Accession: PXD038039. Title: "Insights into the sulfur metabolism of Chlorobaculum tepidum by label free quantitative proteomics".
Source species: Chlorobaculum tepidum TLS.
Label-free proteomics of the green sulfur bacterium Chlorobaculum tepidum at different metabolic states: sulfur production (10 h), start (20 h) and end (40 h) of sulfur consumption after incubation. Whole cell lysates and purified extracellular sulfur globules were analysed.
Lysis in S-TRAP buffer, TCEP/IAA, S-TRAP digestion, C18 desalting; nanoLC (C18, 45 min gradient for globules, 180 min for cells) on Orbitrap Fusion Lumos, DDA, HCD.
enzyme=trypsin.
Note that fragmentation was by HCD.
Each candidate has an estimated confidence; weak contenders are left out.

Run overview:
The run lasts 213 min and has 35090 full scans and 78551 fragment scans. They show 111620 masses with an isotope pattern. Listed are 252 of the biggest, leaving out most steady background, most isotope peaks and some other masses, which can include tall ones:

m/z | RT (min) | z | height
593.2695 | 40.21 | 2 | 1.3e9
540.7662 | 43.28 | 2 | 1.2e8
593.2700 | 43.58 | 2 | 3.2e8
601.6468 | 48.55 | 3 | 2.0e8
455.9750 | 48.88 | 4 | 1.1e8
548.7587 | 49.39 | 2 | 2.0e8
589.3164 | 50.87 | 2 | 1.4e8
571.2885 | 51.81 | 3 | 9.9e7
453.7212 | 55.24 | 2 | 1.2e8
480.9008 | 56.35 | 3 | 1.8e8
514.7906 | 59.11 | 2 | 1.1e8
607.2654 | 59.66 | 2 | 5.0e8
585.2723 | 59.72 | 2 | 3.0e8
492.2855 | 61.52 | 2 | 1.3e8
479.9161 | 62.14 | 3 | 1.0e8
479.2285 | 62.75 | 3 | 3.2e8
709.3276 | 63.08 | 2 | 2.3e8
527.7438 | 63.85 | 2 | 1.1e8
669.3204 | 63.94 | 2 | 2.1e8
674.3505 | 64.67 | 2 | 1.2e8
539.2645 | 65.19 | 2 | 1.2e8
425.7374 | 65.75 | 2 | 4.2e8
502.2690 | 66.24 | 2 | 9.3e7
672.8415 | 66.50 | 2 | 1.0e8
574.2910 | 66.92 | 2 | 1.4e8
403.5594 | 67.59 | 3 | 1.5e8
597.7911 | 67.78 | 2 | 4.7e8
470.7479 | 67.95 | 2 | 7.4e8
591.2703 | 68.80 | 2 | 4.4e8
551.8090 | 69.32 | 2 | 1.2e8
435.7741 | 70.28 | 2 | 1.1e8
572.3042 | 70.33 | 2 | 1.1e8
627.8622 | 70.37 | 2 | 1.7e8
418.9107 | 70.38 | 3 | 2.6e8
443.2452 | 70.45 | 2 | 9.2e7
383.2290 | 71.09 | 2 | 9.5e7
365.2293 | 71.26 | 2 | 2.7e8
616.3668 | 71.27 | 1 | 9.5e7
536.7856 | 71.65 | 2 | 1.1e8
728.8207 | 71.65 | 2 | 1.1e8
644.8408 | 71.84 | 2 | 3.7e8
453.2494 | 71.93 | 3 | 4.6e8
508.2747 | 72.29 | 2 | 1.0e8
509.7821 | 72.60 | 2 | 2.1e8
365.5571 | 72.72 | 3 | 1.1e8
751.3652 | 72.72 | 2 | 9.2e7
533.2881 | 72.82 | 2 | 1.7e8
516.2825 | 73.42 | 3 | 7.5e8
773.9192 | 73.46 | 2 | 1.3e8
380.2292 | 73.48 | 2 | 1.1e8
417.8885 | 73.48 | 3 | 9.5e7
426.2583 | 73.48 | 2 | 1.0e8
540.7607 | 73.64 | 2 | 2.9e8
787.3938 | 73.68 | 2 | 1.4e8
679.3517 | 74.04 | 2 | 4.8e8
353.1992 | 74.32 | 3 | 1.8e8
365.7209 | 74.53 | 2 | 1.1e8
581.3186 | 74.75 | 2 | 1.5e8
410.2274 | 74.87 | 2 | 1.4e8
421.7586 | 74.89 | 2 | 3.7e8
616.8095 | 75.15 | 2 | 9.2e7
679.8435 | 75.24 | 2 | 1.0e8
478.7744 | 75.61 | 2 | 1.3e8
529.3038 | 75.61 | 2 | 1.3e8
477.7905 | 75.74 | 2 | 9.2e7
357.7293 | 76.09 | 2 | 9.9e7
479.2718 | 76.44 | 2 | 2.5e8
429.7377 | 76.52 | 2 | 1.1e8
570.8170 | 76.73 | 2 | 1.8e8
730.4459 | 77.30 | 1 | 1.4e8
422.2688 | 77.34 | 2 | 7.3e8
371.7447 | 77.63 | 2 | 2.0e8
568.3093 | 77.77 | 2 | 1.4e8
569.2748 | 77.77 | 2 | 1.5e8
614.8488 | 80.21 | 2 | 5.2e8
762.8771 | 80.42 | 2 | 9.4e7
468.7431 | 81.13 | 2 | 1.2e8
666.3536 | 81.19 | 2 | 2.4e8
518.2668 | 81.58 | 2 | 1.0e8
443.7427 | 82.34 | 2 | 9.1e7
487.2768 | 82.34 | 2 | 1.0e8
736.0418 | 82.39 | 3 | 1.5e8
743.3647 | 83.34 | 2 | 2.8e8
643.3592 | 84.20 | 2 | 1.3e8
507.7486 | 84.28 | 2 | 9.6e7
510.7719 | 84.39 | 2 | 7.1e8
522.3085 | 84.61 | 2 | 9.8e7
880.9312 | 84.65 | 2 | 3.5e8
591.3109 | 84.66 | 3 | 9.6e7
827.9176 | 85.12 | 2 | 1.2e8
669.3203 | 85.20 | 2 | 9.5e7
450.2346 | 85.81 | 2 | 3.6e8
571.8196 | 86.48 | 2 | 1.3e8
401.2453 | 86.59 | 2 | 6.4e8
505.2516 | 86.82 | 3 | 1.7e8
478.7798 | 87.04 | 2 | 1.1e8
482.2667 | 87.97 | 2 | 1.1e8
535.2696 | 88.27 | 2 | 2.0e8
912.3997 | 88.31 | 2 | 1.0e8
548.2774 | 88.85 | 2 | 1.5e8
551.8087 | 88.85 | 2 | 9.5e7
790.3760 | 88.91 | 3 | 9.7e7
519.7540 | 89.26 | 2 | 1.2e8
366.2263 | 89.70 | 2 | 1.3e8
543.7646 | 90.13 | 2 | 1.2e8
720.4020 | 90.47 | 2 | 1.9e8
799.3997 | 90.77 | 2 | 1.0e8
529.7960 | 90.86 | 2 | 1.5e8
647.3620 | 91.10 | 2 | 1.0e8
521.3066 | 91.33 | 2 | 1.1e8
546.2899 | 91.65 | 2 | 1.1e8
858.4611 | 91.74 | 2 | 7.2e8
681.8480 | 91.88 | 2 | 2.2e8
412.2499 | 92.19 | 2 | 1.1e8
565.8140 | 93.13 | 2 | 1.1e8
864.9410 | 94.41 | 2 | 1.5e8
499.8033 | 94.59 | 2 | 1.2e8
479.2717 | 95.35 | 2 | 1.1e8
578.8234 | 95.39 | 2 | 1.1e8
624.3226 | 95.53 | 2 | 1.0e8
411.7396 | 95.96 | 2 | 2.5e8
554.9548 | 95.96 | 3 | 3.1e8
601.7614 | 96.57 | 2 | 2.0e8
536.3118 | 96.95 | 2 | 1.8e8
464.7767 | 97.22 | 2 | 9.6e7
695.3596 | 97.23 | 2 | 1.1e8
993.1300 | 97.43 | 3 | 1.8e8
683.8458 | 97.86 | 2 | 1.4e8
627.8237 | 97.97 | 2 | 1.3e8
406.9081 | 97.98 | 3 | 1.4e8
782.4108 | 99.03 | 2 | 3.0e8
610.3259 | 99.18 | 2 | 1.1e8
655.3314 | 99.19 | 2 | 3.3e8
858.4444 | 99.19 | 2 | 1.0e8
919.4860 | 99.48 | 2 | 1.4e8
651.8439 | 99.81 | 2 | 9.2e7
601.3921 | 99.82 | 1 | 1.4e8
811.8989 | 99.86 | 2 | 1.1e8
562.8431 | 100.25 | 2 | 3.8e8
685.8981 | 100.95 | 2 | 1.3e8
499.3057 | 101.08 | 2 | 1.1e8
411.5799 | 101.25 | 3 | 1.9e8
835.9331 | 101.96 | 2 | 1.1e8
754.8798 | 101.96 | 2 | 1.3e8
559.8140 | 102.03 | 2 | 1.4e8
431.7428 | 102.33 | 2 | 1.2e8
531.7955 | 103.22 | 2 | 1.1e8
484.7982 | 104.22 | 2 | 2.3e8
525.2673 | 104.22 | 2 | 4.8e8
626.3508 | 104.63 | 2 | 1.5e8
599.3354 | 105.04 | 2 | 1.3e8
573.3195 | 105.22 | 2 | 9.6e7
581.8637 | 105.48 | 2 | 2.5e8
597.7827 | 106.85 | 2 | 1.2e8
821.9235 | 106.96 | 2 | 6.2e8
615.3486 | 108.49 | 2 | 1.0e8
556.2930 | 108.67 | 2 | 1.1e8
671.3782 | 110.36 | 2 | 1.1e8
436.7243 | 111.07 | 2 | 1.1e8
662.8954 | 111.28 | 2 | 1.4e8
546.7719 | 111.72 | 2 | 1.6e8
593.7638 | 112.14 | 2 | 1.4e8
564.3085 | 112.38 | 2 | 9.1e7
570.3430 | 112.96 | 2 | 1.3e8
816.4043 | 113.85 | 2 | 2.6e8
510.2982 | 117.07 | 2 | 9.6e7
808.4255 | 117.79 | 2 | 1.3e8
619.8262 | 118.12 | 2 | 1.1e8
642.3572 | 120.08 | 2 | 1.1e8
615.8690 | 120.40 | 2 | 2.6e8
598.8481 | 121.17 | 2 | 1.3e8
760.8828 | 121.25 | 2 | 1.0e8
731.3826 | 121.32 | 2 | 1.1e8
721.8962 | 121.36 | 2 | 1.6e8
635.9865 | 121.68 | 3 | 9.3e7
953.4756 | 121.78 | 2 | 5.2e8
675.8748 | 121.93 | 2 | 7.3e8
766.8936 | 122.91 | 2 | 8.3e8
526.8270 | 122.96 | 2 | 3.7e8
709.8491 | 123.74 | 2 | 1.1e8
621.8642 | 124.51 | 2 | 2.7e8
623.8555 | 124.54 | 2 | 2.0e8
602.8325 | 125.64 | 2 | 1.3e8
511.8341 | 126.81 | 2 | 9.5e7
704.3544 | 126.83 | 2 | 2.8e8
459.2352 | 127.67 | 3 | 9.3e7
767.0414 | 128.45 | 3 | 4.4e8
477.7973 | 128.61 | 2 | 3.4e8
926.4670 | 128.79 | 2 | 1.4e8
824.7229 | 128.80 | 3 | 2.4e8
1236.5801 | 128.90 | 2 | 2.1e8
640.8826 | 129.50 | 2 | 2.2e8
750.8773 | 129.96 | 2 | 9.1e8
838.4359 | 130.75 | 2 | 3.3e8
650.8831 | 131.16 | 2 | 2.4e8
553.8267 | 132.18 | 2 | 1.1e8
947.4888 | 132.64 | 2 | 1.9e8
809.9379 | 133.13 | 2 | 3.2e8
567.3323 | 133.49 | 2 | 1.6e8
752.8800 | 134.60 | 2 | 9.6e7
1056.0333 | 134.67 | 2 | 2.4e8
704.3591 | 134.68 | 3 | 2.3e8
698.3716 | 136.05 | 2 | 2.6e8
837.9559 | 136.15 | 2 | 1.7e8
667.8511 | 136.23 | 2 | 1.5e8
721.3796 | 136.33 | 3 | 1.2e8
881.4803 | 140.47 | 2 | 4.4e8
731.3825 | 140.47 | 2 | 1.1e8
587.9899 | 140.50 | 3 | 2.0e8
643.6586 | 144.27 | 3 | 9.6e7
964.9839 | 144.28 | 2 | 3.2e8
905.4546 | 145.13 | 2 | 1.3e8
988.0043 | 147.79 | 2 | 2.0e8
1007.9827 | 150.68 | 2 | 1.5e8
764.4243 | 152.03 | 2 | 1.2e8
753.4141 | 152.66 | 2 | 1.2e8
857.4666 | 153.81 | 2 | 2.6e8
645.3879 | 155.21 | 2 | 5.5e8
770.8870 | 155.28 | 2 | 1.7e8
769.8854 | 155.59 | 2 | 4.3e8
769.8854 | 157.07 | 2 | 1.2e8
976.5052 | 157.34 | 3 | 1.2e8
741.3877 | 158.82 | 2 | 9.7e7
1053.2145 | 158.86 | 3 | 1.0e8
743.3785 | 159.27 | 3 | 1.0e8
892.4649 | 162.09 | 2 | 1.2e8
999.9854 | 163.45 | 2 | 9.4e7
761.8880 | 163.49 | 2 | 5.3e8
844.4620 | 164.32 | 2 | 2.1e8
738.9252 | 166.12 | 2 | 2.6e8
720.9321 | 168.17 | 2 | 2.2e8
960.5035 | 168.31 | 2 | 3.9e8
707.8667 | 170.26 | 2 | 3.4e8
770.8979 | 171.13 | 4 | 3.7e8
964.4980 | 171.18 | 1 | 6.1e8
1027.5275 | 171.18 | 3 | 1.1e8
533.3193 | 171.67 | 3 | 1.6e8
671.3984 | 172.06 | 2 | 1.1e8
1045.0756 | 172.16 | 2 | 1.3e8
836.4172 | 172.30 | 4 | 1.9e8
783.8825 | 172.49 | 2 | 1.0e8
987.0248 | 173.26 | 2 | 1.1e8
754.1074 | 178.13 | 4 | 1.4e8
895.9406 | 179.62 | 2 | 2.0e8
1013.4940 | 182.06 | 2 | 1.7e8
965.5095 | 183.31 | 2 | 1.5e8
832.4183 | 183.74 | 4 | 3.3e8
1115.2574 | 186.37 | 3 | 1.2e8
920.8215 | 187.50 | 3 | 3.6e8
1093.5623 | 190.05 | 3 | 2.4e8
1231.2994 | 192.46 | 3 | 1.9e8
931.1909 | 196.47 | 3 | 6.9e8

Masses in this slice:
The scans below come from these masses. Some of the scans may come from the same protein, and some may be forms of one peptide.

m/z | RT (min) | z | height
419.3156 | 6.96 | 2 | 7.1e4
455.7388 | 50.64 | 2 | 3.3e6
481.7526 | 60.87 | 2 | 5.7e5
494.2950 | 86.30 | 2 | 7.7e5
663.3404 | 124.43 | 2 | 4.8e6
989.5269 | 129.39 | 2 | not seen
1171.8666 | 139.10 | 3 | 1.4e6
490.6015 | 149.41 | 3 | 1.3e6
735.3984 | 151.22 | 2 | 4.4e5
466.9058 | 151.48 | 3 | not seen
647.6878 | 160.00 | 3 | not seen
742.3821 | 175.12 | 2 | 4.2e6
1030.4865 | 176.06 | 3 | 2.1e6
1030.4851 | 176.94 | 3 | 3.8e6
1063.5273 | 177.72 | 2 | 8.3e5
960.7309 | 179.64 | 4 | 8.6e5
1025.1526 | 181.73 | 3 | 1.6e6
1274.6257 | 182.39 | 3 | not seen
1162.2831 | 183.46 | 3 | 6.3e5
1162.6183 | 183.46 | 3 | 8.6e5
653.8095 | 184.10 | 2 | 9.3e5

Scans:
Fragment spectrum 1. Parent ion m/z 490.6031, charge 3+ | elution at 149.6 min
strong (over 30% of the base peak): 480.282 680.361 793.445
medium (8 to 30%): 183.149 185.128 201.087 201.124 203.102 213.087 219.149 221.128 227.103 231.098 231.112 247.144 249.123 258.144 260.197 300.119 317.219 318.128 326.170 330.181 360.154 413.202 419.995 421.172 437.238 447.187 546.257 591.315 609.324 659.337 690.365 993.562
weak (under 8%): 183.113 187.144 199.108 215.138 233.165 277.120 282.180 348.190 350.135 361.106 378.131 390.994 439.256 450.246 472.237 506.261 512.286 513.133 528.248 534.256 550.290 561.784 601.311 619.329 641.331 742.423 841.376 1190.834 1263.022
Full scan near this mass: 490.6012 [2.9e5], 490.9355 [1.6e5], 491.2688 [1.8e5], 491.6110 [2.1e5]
Potential peptides:
#1 VFTESLLAEYGIK, 99%
Source protein: Sulfide-quinone reductase, putative (CT0117, Q8KG51)
Assigned peaks:
680.361,y_6
793.445,y_7
480.282,y_4
317.219,y_3
609.324,y_5
300.119,int. TES-H2O
201.087,int. AE
421.172,int. AEYG
219.149,a_2
247.144,b_2
546.257,b_5-H2O
231.098,int. TE
260.197,y_2
249.123,int. FT
591.315,y_5-H2O
318.128,int. TES
201.124,int. SL
993.562,y_9
231.112,int. FT-H2O
330.181,b_3-H2O
221.128,int. FT-CO
203.102,int. TE-CO
659.337,b_6-H2O
213.087,int. TE-H2O
185.128,int. LA
348.190,b_3
350.135,int. EYG
183.113,int. SL-H2O

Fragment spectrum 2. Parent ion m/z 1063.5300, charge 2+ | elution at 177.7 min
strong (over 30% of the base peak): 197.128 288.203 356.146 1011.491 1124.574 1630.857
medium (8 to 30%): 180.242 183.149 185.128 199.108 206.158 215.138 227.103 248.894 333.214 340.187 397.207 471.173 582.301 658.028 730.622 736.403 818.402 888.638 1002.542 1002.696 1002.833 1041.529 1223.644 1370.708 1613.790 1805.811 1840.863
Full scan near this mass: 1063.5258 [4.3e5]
Potential peptides:
#1 ALTPEEDFVLGSMLGYDIR, 90%
Source protein: DUF2023 domain-containing protein (CT1735, Q8KBQ0)
Assigned peaks:
1011.491,y_9
288.203,y_2
1124.574,y_10
197.128,int. LT-H2O
356.146,int. PEE
185.128,b_2
471.173,int. PEED
1370.708,y_12
227.103,int. PE
1223.644,y_11
1840.863,y_16
199.108,int. TP
736.403,y_6
215.138,int. LT

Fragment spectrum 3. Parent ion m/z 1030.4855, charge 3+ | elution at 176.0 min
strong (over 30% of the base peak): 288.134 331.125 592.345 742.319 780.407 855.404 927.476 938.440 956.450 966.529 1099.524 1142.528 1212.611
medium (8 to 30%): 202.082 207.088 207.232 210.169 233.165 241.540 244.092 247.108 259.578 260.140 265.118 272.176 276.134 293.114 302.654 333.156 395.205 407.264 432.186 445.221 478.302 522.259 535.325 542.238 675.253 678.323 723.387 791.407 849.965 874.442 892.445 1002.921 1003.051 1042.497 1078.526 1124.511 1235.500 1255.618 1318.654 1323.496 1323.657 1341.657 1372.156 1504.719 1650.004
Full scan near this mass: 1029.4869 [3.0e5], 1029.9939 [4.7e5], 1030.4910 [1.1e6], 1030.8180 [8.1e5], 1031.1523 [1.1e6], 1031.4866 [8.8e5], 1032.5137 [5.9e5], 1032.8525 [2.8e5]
Potential peptides:
#1 GLSHM(ox)AELTWISNEYELGDFGMGGAFIK, 99%
Source protein: Sulfide-quinone reductase, putative (CT0117, Q8KG51)
Assigned peaks:
1099.524,y_11
927.476,y_9
956.450,b_9
780.407,y_8
592.345,y_6
938.440,b_9-H2O
855.404,b_8
1212.611,y_12
331.125,int. SNE
288.134,int. TW
1142.528,b_10
742.319,b_7
535.325,y_5
293.114,int. EY
1042.497,y_10
407.264,y_3
202.082,int. SN
1504.719,y_14
723.387,y_7
333.156,int. GGAF
244.092,int. NE
1341.657,y_13
542.238,b_5
791.407,b_8-CH4SO
1255.618,b_11
678.323,b_7-CH4SO
478.302,y_4
265.118,int. EY-CO
1078.526,b_10-CH4SO
1124.511,b_10-H2O
395.205,b_4
276.134,int. GAF
260.140,int. TW-CO

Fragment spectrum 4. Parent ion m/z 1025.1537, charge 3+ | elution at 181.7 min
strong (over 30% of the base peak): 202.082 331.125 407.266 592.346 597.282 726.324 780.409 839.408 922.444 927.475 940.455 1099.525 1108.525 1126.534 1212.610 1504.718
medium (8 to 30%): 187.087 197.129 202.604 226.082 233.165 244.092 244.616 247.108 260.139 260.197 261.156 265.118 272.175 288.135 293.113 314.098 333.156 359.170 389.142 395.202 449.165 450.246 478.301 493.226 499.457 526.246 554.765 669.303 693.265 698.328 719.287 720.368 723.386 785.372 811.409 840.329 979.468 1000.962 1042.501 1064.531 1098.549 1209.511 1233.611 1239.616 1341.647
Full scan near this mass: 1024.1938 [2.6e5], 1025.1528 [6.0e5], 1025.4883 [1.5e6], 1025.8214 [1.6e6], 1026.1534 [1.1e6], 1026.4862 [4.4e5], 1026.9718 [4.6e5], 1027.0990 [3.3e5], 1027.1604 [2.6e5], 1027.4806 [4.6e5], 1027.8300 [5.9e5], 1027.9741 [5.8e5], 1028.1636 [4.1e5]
Against scan 3, this peptide measures about 16.00 Da lighter. Shared peaks include scan 3's y_7, y_8, y_9, y_10, y_11, y_12, y_13 and y_14. Moved by the same mass: that scan's b_5 to 526.246, b_7 to 726.324, b_8 to 839.408, b_9 to 940.455, b_10 to 1126.534.
Potential peptides:
#1 GLSHMAELTWISNEYELGDFGMGGAFIK, 99%
Source protein: Sulfide-quinone reductase, putative (CT0117, Q8KG51)
Assigned peaks:
1099.525,y_11
922.444,b_9-H2O
780.409,y_8
726.324,b_7
940.455,b_9
927.475,y_9
1212.610,y_12
331.125,int. SNE
1108.525,b_10-H2O
592.346,y_6
839.408,b_8
1126.534,b_10
597.282,b_6
407.266,y_3
202.082,int. SN
1504.718,y_14
526.246,b_5
1341.647,y_13
293.113,int. EY
1239.616,b_11
1042.501,y_10
265.118,int. EY-CO
554.765,b_10-H2O 2+
260.197,y_2
288.135,int. TW
723.386,y_7
244.092,int. NE
395.202,b_4
478.301,y_4
333.156,int. GGAF
698.328,a_7
811.409,a_8
260.139,int. TW-CO
785.372,b_14 2+
226.082,int. NE-H2O

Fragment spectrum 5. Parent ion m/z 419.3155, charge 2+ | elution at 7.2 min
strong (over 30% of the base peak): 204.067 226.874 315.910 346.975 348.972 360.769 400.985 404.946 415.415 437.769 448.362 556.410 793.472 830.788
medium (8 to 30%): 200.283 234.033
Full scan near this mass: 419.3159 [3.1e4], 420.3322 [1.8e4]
Potential peptides: unassigned

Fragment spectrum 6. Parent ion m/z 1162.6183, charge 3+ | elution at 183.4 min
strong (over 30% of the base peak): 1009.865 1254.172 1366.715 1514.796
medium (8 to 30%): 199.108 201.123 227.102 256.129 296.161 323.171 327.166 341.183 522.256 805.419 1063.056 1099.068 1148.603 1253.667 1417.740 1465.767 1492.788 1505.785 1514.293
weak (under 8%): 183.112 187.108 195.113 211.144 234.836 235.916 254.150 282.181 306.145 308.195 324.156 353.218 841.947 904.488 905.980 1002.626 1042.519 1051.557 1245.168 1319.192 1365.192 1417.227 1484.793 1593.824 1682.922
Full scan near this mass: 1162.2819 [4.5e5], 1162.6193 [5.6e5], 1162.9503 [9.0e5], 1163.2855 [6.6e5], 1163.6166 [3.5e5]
Potential peptides:
#1 ISVSAPPTPEPLVLSGEERFEVVFVPLTGFDR selected as M+1, 90%
Source protein: 5-formyltetrahydrofolate cyclo-ligase (CT1048, H2VFJ2)
Assigned peaks:
1514.796,y_27 2+ isotope
1254.172,y_22 2+ isotope
1366.715,y_24 2+
1253.667,y_22 2+
1514.293,y_27 2+
1465.767,y_26 2+
1505.785,y_27-NH3 2+
296.161,int. PPT
1417.740,y_25 2+ isotope
805.419,y_7
256.129,int. SAP
1099.068,y_19 2+
201.123,b_2
1148.603,y_20 2+
522.256,int. PPTPE
1042.519,y_18 2+
306.145,int. TGF
905.980,y_15 2+
904.488,y_8
1051.557,y_9
1417.227,y_25 2+
1245.168,y_22-NH3 2+
282.181,b_3-H2O
324.156,int. PEP
183.112,b_2-H2O

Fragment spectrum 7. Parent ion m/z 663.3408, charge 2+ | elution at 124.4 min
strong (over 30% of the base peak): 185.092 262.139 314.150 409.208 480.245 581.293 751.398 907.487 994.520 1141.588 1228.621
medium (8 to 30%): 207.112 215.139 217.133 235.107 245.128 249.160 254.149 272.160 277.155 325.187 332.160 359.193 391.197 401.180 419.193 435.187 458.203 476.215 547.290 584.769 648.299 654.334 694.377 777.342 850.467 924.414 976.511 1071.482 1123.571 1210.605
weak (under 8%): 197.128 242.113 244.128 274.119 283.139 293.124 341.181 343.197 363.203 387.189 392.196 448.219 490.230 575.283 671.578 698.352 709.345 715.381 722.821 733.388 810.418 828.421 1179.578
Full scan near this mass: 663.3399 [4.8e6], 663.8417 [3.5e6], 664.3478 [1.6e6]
Potential peptides:
#1 PSFSGVGLTAFDK, 99%
Source protein: Sulfide-quinone reductase, putative (CT0117, Q8KG51)
Assigned peaks:
751.398,y_7
994.520,y_10
1228.621,y_12
185.092,b_2
1141.588,y_11
907.487,y_9
581.293,y_5
409.208,y_3
262.139,y_2
314.150,b_3-H2O
480.245,y_4
850.467,y_8
694.377,y_6
207.112,int. SF-CO
419.193,b_4
458.203,b_5-H2O
391.197,y_3-H2O
976.511,y_10-H2O
235.107,int. SF
547.290,a_6
272.160,int. GLT
332.160,b_3
254.149,int. GLT-H2O
215.139,int. LT
1210.605,y_12-H2O
435.187,int. TAFD
654.334,parent-H2O 2+
401.180,b_4-H2O
1123.571,y_11-H2O
476.215,b_5
575.283,b_6
197.128,int. LT-H2O
343.197,int. GLTA
828.421,b_9-H2O
448.219,a_5
244.128,y_2-H2O
733.388,y_7-H2O
1179.578,b_12

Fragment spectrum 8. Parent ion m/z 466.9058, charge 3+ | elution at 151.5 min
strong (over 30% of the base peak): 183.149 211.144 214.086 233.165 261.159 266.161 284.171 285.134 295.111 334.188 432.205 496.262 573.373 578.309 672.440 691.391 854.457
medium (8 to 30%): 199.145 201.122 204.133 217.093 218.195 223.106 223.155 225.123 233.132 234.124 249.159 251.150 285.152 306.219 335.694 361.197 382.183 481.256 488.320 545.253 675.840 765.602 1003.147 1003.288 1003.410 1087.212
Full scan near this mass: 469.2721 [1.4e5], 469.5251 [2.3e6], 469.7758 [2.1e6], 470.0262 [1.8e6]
Potential peptides:
#1 FM(ox)LHYLFFHK, 99%
Source protein: Sulfide-quinone reductase, putative (CT0117, Q8KG51)
Assigned peaks:
854.457,y_6
284.171,y_2
266.161,y_2-H2O
578.309,y_4
496.262,y_7 2+
295.111,b_2
691.391,y_5
481.256,b_4-CH4SO
545.253,b_4

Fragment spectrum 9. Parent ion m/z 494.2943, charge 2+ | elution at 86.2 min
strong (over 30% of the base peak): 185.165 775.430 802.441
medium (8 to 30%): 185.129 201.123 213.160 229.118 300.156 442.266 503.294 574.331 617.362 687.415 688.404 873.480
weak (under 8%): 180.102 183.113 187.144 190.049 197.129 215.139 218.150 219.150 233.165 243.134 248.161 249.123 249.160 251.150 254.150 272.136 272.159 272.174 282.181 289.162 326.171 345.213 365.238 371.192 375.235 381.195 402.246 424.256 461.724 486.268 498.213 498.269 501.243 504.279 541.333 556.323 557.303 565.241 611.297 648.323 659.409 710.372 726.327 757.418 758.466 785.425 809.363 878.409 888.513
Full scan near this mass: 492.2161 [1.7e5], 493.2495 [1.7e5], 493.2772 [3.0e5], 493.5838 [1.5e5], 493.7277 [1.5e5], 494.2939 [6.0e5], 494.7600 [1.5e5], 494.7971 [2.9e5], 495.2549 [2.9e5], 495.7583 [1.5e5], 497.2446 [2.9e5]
Potential peptides:
#1 VISALETVR, 99%
Source protein: NifU protein, putative (CT1786, Q8KBK1)
Assigned peaks:
775.430,y_7
185.165,a_2
213.160,b_2
688.404,y_6
617.362,y_5
888.513,y_8
504.279,y_4
375.235,y_3
282.181,b_3-H2O
254.150,int. ISA-H2O
272.159,int. ISA
757.418,y_7-H2O
486.268,y_4-H2O

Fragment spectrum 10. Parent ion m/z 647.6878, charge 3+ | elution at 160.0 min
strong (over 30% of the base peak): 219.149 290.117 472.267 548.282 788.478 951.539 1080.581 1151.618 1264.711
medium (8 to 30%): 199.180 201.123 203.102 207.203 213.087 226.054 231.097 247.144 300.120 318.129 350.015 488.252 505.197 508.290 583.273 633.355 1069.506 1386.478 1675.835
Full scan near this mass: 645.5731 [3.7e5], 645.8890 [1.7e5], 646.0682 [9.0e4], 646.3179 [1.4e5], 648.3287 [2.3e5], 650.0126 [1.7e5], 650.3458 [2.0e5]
Potential peptides:
#1 VFTESLLAEYGIKW(ox)IR, 35%
Source protein: Sulfide-quinone reductase, putative (CT0117, Q8KG51), if the peptide is right
Assigned peaks:
219.149,a_2
1151.618,y_9
951.539,y_7
472.267,y_3-H2O
1080.581,y_8
1264.711,y_10
788.478,y_6
247.144,b_2
203.102,int. TE-CO
231.097,int. TE
300.120,int. TES-H2O
318.129,int. TES
201.123,int. SL
213.087,int. TE-H2O

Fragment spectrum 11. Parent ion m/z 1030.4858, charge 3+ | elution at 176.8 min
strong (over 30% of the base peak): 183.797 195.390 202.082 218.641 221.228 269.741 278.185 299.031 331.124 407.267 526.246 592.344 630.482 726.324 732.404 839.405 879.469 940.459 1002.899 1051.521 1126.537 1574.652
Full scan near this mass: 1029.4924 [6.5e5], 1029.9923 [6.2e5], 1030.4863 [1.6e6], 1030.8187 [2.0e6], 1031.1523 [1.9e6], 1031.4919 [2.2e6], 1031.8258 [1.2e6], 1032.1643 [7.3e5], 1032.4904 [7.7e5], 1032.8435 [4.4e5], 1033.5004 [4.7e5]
Relative to scan 4, this peptide measures about 16.00 Da heavier. Shared peaks include that scan's b_5, b_7, b_8, b_9, b_10, y_3 and y_6.
Potential peptides:
#1 GLSHMAELTWISNEYELGDFGM(ox)GGAFIK, 90%
Source protein: Sulfide-quinone reductase, putative (CT0117, Q8KG51)
Assigned peaks:
1051.521,y_11-CH4SO
940.459,b_9
526.246,b_5
592.344,y_6
732.404,y_8-CH4SO
331.124,int. SNE
726.324,b_7
879.469,y_9-CH4SO
1126.537,b_10
407.267,y_3
839.405,b_8

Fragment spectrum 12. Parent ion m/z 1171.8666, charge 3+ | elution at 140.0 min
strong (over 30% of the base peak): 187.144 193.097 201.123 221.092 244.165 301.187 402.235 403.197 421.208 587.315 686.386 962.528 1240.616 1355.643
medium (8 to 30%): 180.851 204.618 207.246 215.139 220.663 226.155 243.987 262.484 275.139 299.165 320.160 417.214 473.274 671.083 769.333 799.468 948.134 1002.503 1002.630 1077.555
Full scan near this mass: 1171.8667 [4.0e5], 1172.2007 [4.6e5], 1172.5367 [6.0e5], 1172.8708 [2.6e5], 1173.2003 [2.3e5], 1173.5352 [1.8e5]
Potential peptides:
#1 GYVTIEYTDEEHAGYTETVDYDYLVNATGPK, 90%
Source protein: Sulfide-quinone reductase, putative (CT0117, Q8KG51)
Assigned peaks:
221.092,b_2
193.097,a_2
587.315,y_6
403.197,b_4-H2O
301.187,y_3
962.528,y_9
402.235,y_4
686.386,y_7
1355.643,y_12
187.144,int. TI-CO
421.208,b_4
201.123,int. VT
244.165,y_2
1240.616,y_11
473.274,y_5
1077.555,y_10
320.160,b_3
799.468,y_8
215.139,int. TI
226.155,y_2-H2O

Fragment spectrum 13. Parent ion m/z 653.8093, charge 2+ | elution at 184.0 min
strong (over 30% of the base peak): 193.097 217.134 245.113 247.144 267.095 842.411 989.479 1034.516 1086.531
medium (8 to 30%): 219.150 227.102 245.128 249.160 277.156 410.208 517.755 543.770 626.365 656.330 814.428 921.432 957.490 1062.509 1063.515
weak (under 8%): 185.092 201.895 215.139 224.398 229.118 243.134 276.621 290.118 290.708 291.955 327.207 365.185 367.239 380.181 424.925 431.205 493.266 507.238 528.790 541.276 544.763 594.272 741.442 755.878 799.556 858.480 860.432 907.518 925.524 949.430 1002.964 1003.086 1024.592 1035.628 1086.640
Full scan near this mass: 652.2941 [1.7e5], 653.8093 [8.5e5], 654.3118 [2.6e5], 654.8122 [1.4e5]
Potential peptides:
#1 GYPFWYLIPE and a sodium ion in place of a proton (+21.982 Da), position not fixed by the fragments, 90%
Source protein: Sulfide-quinone reductase, putative (CT0117, Q8KG51)
Assigned peaks:
842.411,y_6
989.479,y_7
193.097,a_2
1086.531,y_8
267.095,y_2
656.330,y_5
594.272,int. YPFW
380.181,y_3
493.266,y_4

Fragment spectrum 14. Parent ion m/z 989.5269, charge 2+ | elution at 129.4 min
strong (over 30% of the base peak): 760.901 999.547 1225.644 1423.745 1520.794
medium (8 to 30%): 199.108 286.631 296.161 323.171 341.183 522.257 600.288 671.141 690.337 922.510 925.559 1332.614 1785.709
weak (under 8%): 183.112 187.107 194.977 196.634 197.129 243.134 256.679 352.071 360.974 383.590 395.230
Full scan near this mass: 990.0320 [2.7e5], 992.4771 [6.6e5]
Potential peptides:
#1 ISVSAPPTPEPLVLSGEER, 90%
Source protein: 5-formyltetrahydrofolate cyclo-ligase (CT1048, H2VFJ2)
Assigned peaks:
760.901,y_14 2+
1520.794,y_14
999.547,y_9
1225.644,y_11
1423.745,y_13
522.257,int. PPTPE
296.161,int. PPT
199.108,int. PT
690.337,y_6
187.107,int. SV
183.112,b_2-H2O

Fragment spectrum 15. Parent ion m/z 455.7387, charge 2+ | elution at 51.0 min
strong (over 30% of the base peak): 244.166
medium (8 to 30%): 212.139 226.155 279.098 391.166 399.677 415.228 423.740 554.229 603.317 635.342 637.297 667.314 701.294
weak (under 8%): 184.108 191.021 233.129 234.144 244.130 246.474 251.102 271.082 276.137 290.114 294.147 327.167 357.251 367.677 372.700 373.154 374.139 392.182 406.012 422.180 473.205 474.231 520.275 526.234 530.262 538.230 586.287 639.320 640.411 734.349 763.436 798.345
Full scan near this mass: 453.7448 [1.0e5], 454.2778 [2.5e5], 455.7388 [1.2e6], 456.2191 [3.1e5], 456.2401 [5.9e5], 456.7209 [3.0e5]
Potential peptides:
#1 M(ox)KDYLPK, 99%
Source protein: NifU protein, putative (CT1786, Q8KBK1)
Assigned peaks:
244.166,y_2
635.342,y_5
226.155,y_2-H2O
423.740,parent-CH4SO 2+
667.314,b_5
554.229,b_4
212.139,b_2-CH4SO
279.098,int. DY
391.166,b_3
603.317,b_5-CH4SO
276.137,b_2
373.154,b_3-H2O
327.167,b_3-CH4SO
251.102,int. DY-CO
763.436,y_6
639.320,a_5
392.182,int. DYL
520.275,int. KDYL
357.251,y_3
374.139,b_3-NH3
244.130,int. KD
526.234,a_4

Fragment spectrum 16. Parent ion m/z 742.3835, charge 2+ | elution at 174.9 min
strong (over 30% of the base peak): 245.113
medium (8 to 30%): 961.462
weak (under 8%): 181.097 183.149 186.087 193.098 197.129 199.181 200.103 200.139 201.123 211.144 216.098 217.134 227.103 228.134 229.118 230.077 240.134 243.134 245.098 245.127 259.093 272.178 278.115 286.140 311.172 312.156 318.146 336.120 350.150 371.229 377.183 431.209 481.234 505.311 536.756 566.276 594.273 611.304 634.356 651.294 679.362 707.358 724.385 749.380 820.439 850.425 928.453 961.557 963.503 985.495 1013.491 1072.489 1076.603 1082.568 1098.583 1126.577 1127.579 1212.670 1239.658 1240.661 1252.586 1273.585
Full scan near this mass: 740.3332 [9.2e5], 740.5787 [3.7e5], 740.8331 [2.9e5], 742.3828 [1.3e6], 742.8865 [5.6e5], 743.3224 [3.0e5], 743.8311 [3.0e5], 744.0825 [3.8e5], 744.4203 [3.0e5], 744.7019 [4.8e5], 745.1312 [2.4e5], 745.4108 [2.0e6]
Potential peptides:
#1 AKGYPFWYLIPE, 99%
Source protein: Sulfide-quinone reductase, putative (CT0117, Q8KG51)
Assigned peaks:
245.113,y_2
431.209,int. PFW
1127.579,b_9 isotope
1126.577,b_9
594.273,int. YPFW
245.127,int. PF
707.358,int. PFWYL
850.425,b_7
1240.661,b_10 isotope
1239.658,b_10
240.134,b_3-NH3
1013.491,b_8
1098.583,a_9
217.134,int. PF-CO
200.139,b_2
227.103,y_2-H2O
350.150,int. WY
211.144,int. IP
820.439,int. PFWYLI
183.149,int. IP-CO
318.146,int. GYP
985.495,a_8

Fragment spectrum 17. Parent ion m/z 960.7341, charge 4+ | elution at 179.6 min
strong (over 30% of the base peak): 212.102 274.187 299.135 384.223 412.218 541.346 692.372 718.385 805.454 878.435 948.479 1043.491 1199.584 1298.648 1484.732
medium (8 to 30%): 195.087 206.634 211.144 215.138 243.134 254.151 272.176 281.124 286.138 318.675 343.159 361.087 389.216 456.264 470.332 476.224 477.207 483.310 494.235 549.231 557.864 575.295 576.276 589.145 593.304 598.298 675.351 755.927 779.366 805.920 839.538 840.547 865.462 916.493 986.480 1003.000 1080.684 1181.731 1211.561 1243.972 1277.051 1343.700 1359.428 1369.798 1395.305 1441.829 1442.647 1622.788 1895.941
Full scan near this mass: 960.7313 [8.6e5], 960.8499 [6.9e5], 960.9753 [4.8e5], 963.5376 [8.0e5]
Potential peptides:
#1 QHEVVVISPNSYYQWIPSNIWVGVGHMTIDDVR selected as M+1, 85%
Source protein: Sulfide-quinone reductase, putative (CT0117, Q8KG51)
Assigned peaks:
274.187,y_2
1199.584,y_11
299.135,int. SPN
1298.648,y_12
1484.732,y_13
1043.491,y_9
692.372,b_6
948.479,y_17 2+
805.454,b_7
412.218,int. ISPN
212.102,int. PN
1895.941,y_17
281.124,int. SPN-H2O
593.304,b_5
195.087,int. GH
598.298,int. PSNIW
477.207,b_4-NH3
389.216,y_3
215.138,int. TI
476.224,b_4-H2O
675.351,b_6-NH3
576.276,b_5-NH3
494.235,b_4
986.480,y_8
211.144,int. IP
575.295,b_5-H2O

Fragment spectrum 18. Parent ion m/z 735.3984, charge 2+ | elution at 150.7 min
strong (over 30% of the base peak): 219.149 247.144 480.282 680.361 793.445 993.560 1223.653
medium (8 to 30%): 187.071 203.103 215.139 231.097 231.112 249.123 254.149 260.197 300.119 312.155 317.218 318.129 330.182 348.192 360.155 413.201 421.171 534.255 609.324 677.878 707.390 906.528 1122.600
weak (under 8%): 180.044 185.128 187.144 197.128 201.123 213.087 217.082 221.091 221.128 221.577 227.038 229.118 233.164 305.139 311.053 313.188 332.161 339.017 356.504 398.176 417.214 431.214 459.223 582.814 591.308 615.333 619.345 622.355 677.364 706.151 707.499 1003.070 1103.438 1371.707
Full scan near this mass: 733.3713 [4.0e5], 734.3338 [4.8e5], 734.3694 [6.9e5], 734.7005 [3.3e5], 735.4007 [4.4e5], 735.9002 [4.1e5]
Same neutral mass as scan 1, in a different charge state. Recurring here: scan 1's b_3, y_2, y_3, y_4, y_5, y_6, y_7 and y_9.
Potential peptides:
#1 VFTESLLAEYGIK, 99%
Source protein: Sulfide-quinone reductase, putative (CT0117, Q8KG51)
Assigned peaks:
219.149,a_2
680.361,y_6
793.445,y_7
993.560,y_9
1223.653,y_11
480.282,y_4
247.144,b_2
609.324,y_5
1122.600,y_10
317.218,y_3
906.528,y_8
231.097,int. TE
203.103,int. TE-CO
348.192,b_3
330.182,b_3-H2O
249.123,int. FT
421.171,int. AEYG
300.119,int. TES-H2O
318.129,int. TES
260.197,y_2
231.112,int. FT-H2O
591.308,y_5-H2O
201.123,int. SL
213.087,int. TE-H2O
431.214,int. TESL
217.082,int. ES
459.223,b_4-H2O
185.128,int. LA
221.091,int. YG
221.128,int. FT-CO

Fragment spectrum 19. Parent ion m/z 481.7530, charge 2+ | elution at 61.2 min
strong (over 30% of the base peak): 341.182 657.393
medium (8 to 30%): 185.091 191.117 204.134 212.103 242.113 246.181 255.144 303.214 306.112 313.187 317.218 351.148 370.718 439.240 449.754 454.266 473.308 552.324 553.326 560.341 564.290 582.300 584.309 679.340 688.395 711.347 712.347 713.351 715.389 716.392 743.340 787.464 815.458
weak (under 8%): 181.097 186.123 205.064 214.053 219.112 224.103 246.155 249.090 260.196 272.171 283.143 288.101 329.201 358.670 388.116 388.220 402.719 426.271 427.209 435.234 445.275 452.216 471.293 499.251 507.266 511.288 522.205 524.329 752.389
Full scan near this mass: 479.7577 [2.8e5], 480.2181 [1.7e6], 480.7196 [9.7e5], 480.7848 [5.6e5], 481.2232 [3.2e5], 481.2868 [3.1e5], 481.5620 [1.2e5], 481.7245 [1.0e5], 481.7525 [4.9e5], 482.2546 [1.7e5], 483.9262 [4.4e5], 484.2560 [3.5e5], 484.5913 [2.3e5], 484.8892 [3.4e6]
Potential peptides:
#1 TGM(ox)PSGVIGK, 99%
Source protein: Sulfide-quinone reductase, putative (CT0117, Q8KG51)
Assigned peaks:
657.393,y_7
341.182,int. PSGV
204.134,y_2
317.218,y_3
454.266,int. PSGVI
242.113,b_3-CH4SO
370.718,y_8-CH4SO 2+
306.112,b_3
449.754,parent-CH4SO 2+
560.341,y_6
473.308,y_5
186.123,y_2-H2O
329.201,y_7 2+
402.719,y_8 2+
752.389,b_9-CH4SO
288.101,b_3-H2O
511.288,int. PSGVIG

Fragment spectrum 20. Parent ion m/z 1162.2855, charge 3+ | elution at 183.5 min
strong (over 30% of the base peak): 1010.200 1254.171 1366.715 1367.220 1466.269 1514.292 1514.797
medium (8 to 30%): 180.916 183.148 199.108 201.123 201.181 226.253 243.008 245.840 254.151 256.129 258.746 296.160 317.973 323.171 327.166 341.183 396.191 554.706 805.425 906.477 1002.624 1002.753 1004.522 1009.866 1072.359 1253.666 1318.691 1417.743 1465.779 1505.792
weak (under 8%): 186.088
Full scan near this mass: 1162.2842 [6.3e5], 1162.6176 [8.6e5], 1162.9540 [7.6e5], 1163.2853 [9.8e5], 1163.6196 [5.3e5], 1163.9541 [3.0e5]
Potential peptides:
#1 ISVSAPPTPEPLVLSGEERFEVVFVPLTGFDR, 60%
Source protein: 5-formyltetrahydrofolate cyclo-ligase (CT1048, H2VFJ2), if the peptide is right
Assigned peaks:
1514.797,y_27 2+ isotope
1367.220,y_24 2+ isotope
1254.171,y_22 2+ isotope
1514.292,y_27 2+
1366.715,y_24 2+
1253.666,y_22 2+
296.160,int. PPT
1505.792,y_27-NH3 2+
805.425,y_7
1465.779,y_26 2+
256.129,int. SAP
201.123,b_2

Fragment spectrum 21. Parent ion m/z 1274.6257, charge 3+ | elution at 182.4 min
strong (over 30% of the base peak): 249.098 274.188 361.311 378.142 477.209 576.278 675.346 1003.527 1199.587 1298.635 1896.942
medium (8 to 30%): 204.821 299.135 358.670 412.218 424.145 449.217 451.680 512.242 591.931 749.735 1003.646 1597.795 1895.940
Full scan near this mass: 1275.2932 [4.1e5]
Potential peptides:
#1 (pyro)-QHEVVVISPNSYYQWIPSNIWVGVGHMTIDDVR, 90%
Source protein: Sulfide-quinone reductase, putative (CT0117, Q8KG51)
Assigned peaks:
576.278,b_5
477.209,b_4
378.142,b_3
274.188,y_2
675.346,b_6
249.098,b_2
1199.587,y_11
299.135,int. SPN
1895.940,y_17
449.217,a_4
412.218,int. ISPN

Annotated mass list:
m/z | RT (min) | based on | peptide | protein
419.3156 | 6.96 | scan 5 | unassigned | -
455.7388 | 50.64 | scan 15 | M(ox)KDYLPK | NifU protein, putative (Q8KBK1)
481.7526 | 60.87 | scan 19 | TGM(ox)PSGVIGK | Sulfide-quinone reductase, putative (Q8KG51)
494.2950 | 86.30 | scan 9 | VISALETVR | NifU protein, putative (Q8KBK1)
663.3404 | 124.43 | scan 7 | PSFSGVGLTAFDK | Sulfide-quinone reductase, putative (Q8KG51)
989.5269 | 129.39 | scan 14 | ISVSAPPTPEPLVLSGEER | 5-formyltetrahydrofolate cyclo-ligase (H2VFJ2)
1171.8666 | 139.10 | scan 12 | GYVTIEYTDEEHAGYTETVDYDYLVNATGPK | Sulfide-quinone reductase, putative (Q8KG51)
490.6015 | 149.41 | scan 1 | VFTESLLAEYGIK | Sulfide-quinone reductase, putative (Q8KG51)
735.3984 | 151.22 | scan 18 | VFTESLLAEYGIK | Sulfide-quinone reductase, putative (Q8KG51)
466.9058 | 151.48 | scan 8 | FM(ox)LHYLFFHK | Sulfide-quinone reductase, putative (Q8KG51)
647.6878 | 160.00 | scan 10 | VFTESLLAEYGIKW(ox)IR (only a guess) | Sulfide-quinone reductase, putative (Q8KG51), if the peptide is right
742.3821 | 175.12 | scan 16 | AKGYPFWYLIPE | Sulfide-quinone reductase, putative (Q8KG51)
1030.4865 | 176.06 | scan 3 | GLSHM(ox)AELTWISNEYELGDFGMGGAFIK | Sulfide-quinone reductase, putative (Q8KG51)
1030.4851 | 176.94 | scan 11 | GLSHMAELTWISNEYELGDFGM(ox)GGAFIK | Sulfide-quinone reductase, putative (Q8KG51)
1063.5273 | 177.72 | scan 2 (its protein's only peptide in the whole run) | ALTPEEDFVLGSMLGYDIR | DUF2023 domain-containing protein (Q8KBQ0) (rests on one peptide)
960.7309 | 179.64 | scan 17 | QHEVVVISPNSYYQWIPSNIWVGVGHMTIDDVR selected as M+1 | Sulfide-quinone reductase, putative (Q8KG51)
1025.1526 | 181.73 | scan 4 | GLSHMAELTWISNEYELGDFGMGGAFIK | Sulfide-quinone reductase, putative (Q8KG51)
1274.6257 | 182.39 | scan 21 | (pyro)-QHEVVVISPNSYYQWIPSNIWVGVGHMTIDDVR | Sulfide-quinone reductase, putative (Q8KG51)
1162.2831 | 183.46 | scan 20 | ISVSAPPTPEPLVLSGEERFEVVFVPLTGFDR (uncertain) | 5-formyltetrahydrofolate cyclo-ligase (H2VFJ2), if the peptide is right
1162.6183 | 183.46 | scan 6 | ISVSAPPTPEPLVLSGEERFEVVFVPLTGFDR selected as M+1 | 5-formyltetrahydrofolate cyclo-ligase (H2VFJ2)
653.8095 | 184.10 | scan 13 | GYPFWYLIPE, carrying a sodium ion in place of a proton (+21.982 Da) at an undetermined site | Sulfide-quinone reductase, putative (Q8KG51)

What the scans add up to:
- Scans 1, 3, 4, 7, 8, 11, 12, 13, 16, 17, 18, 19 and 21: 9 peptides of Sulfide-quinone reductase, putative (CT0117, Q8KG51). These scans cover residues 27-59, 92-122, 198-225, 235-247, 283-295, 374-383 and 464-485 of its 485 residues. Scan 10 may belong here too.
- Scans 6 and 14: 2 peptides of 5-formyltetrahydrofolate cyclo-ligase (CT1048, H2VFJ2). These scans cover residues 101-132 of its 199 residues. Scan 20 may belong here too.
- Scans 9 and 15: 2 peptides of NifU protein, putative (CT1786, Q8KBK1). These scans cover residues 1-7 and 15-23 of its 83 residues.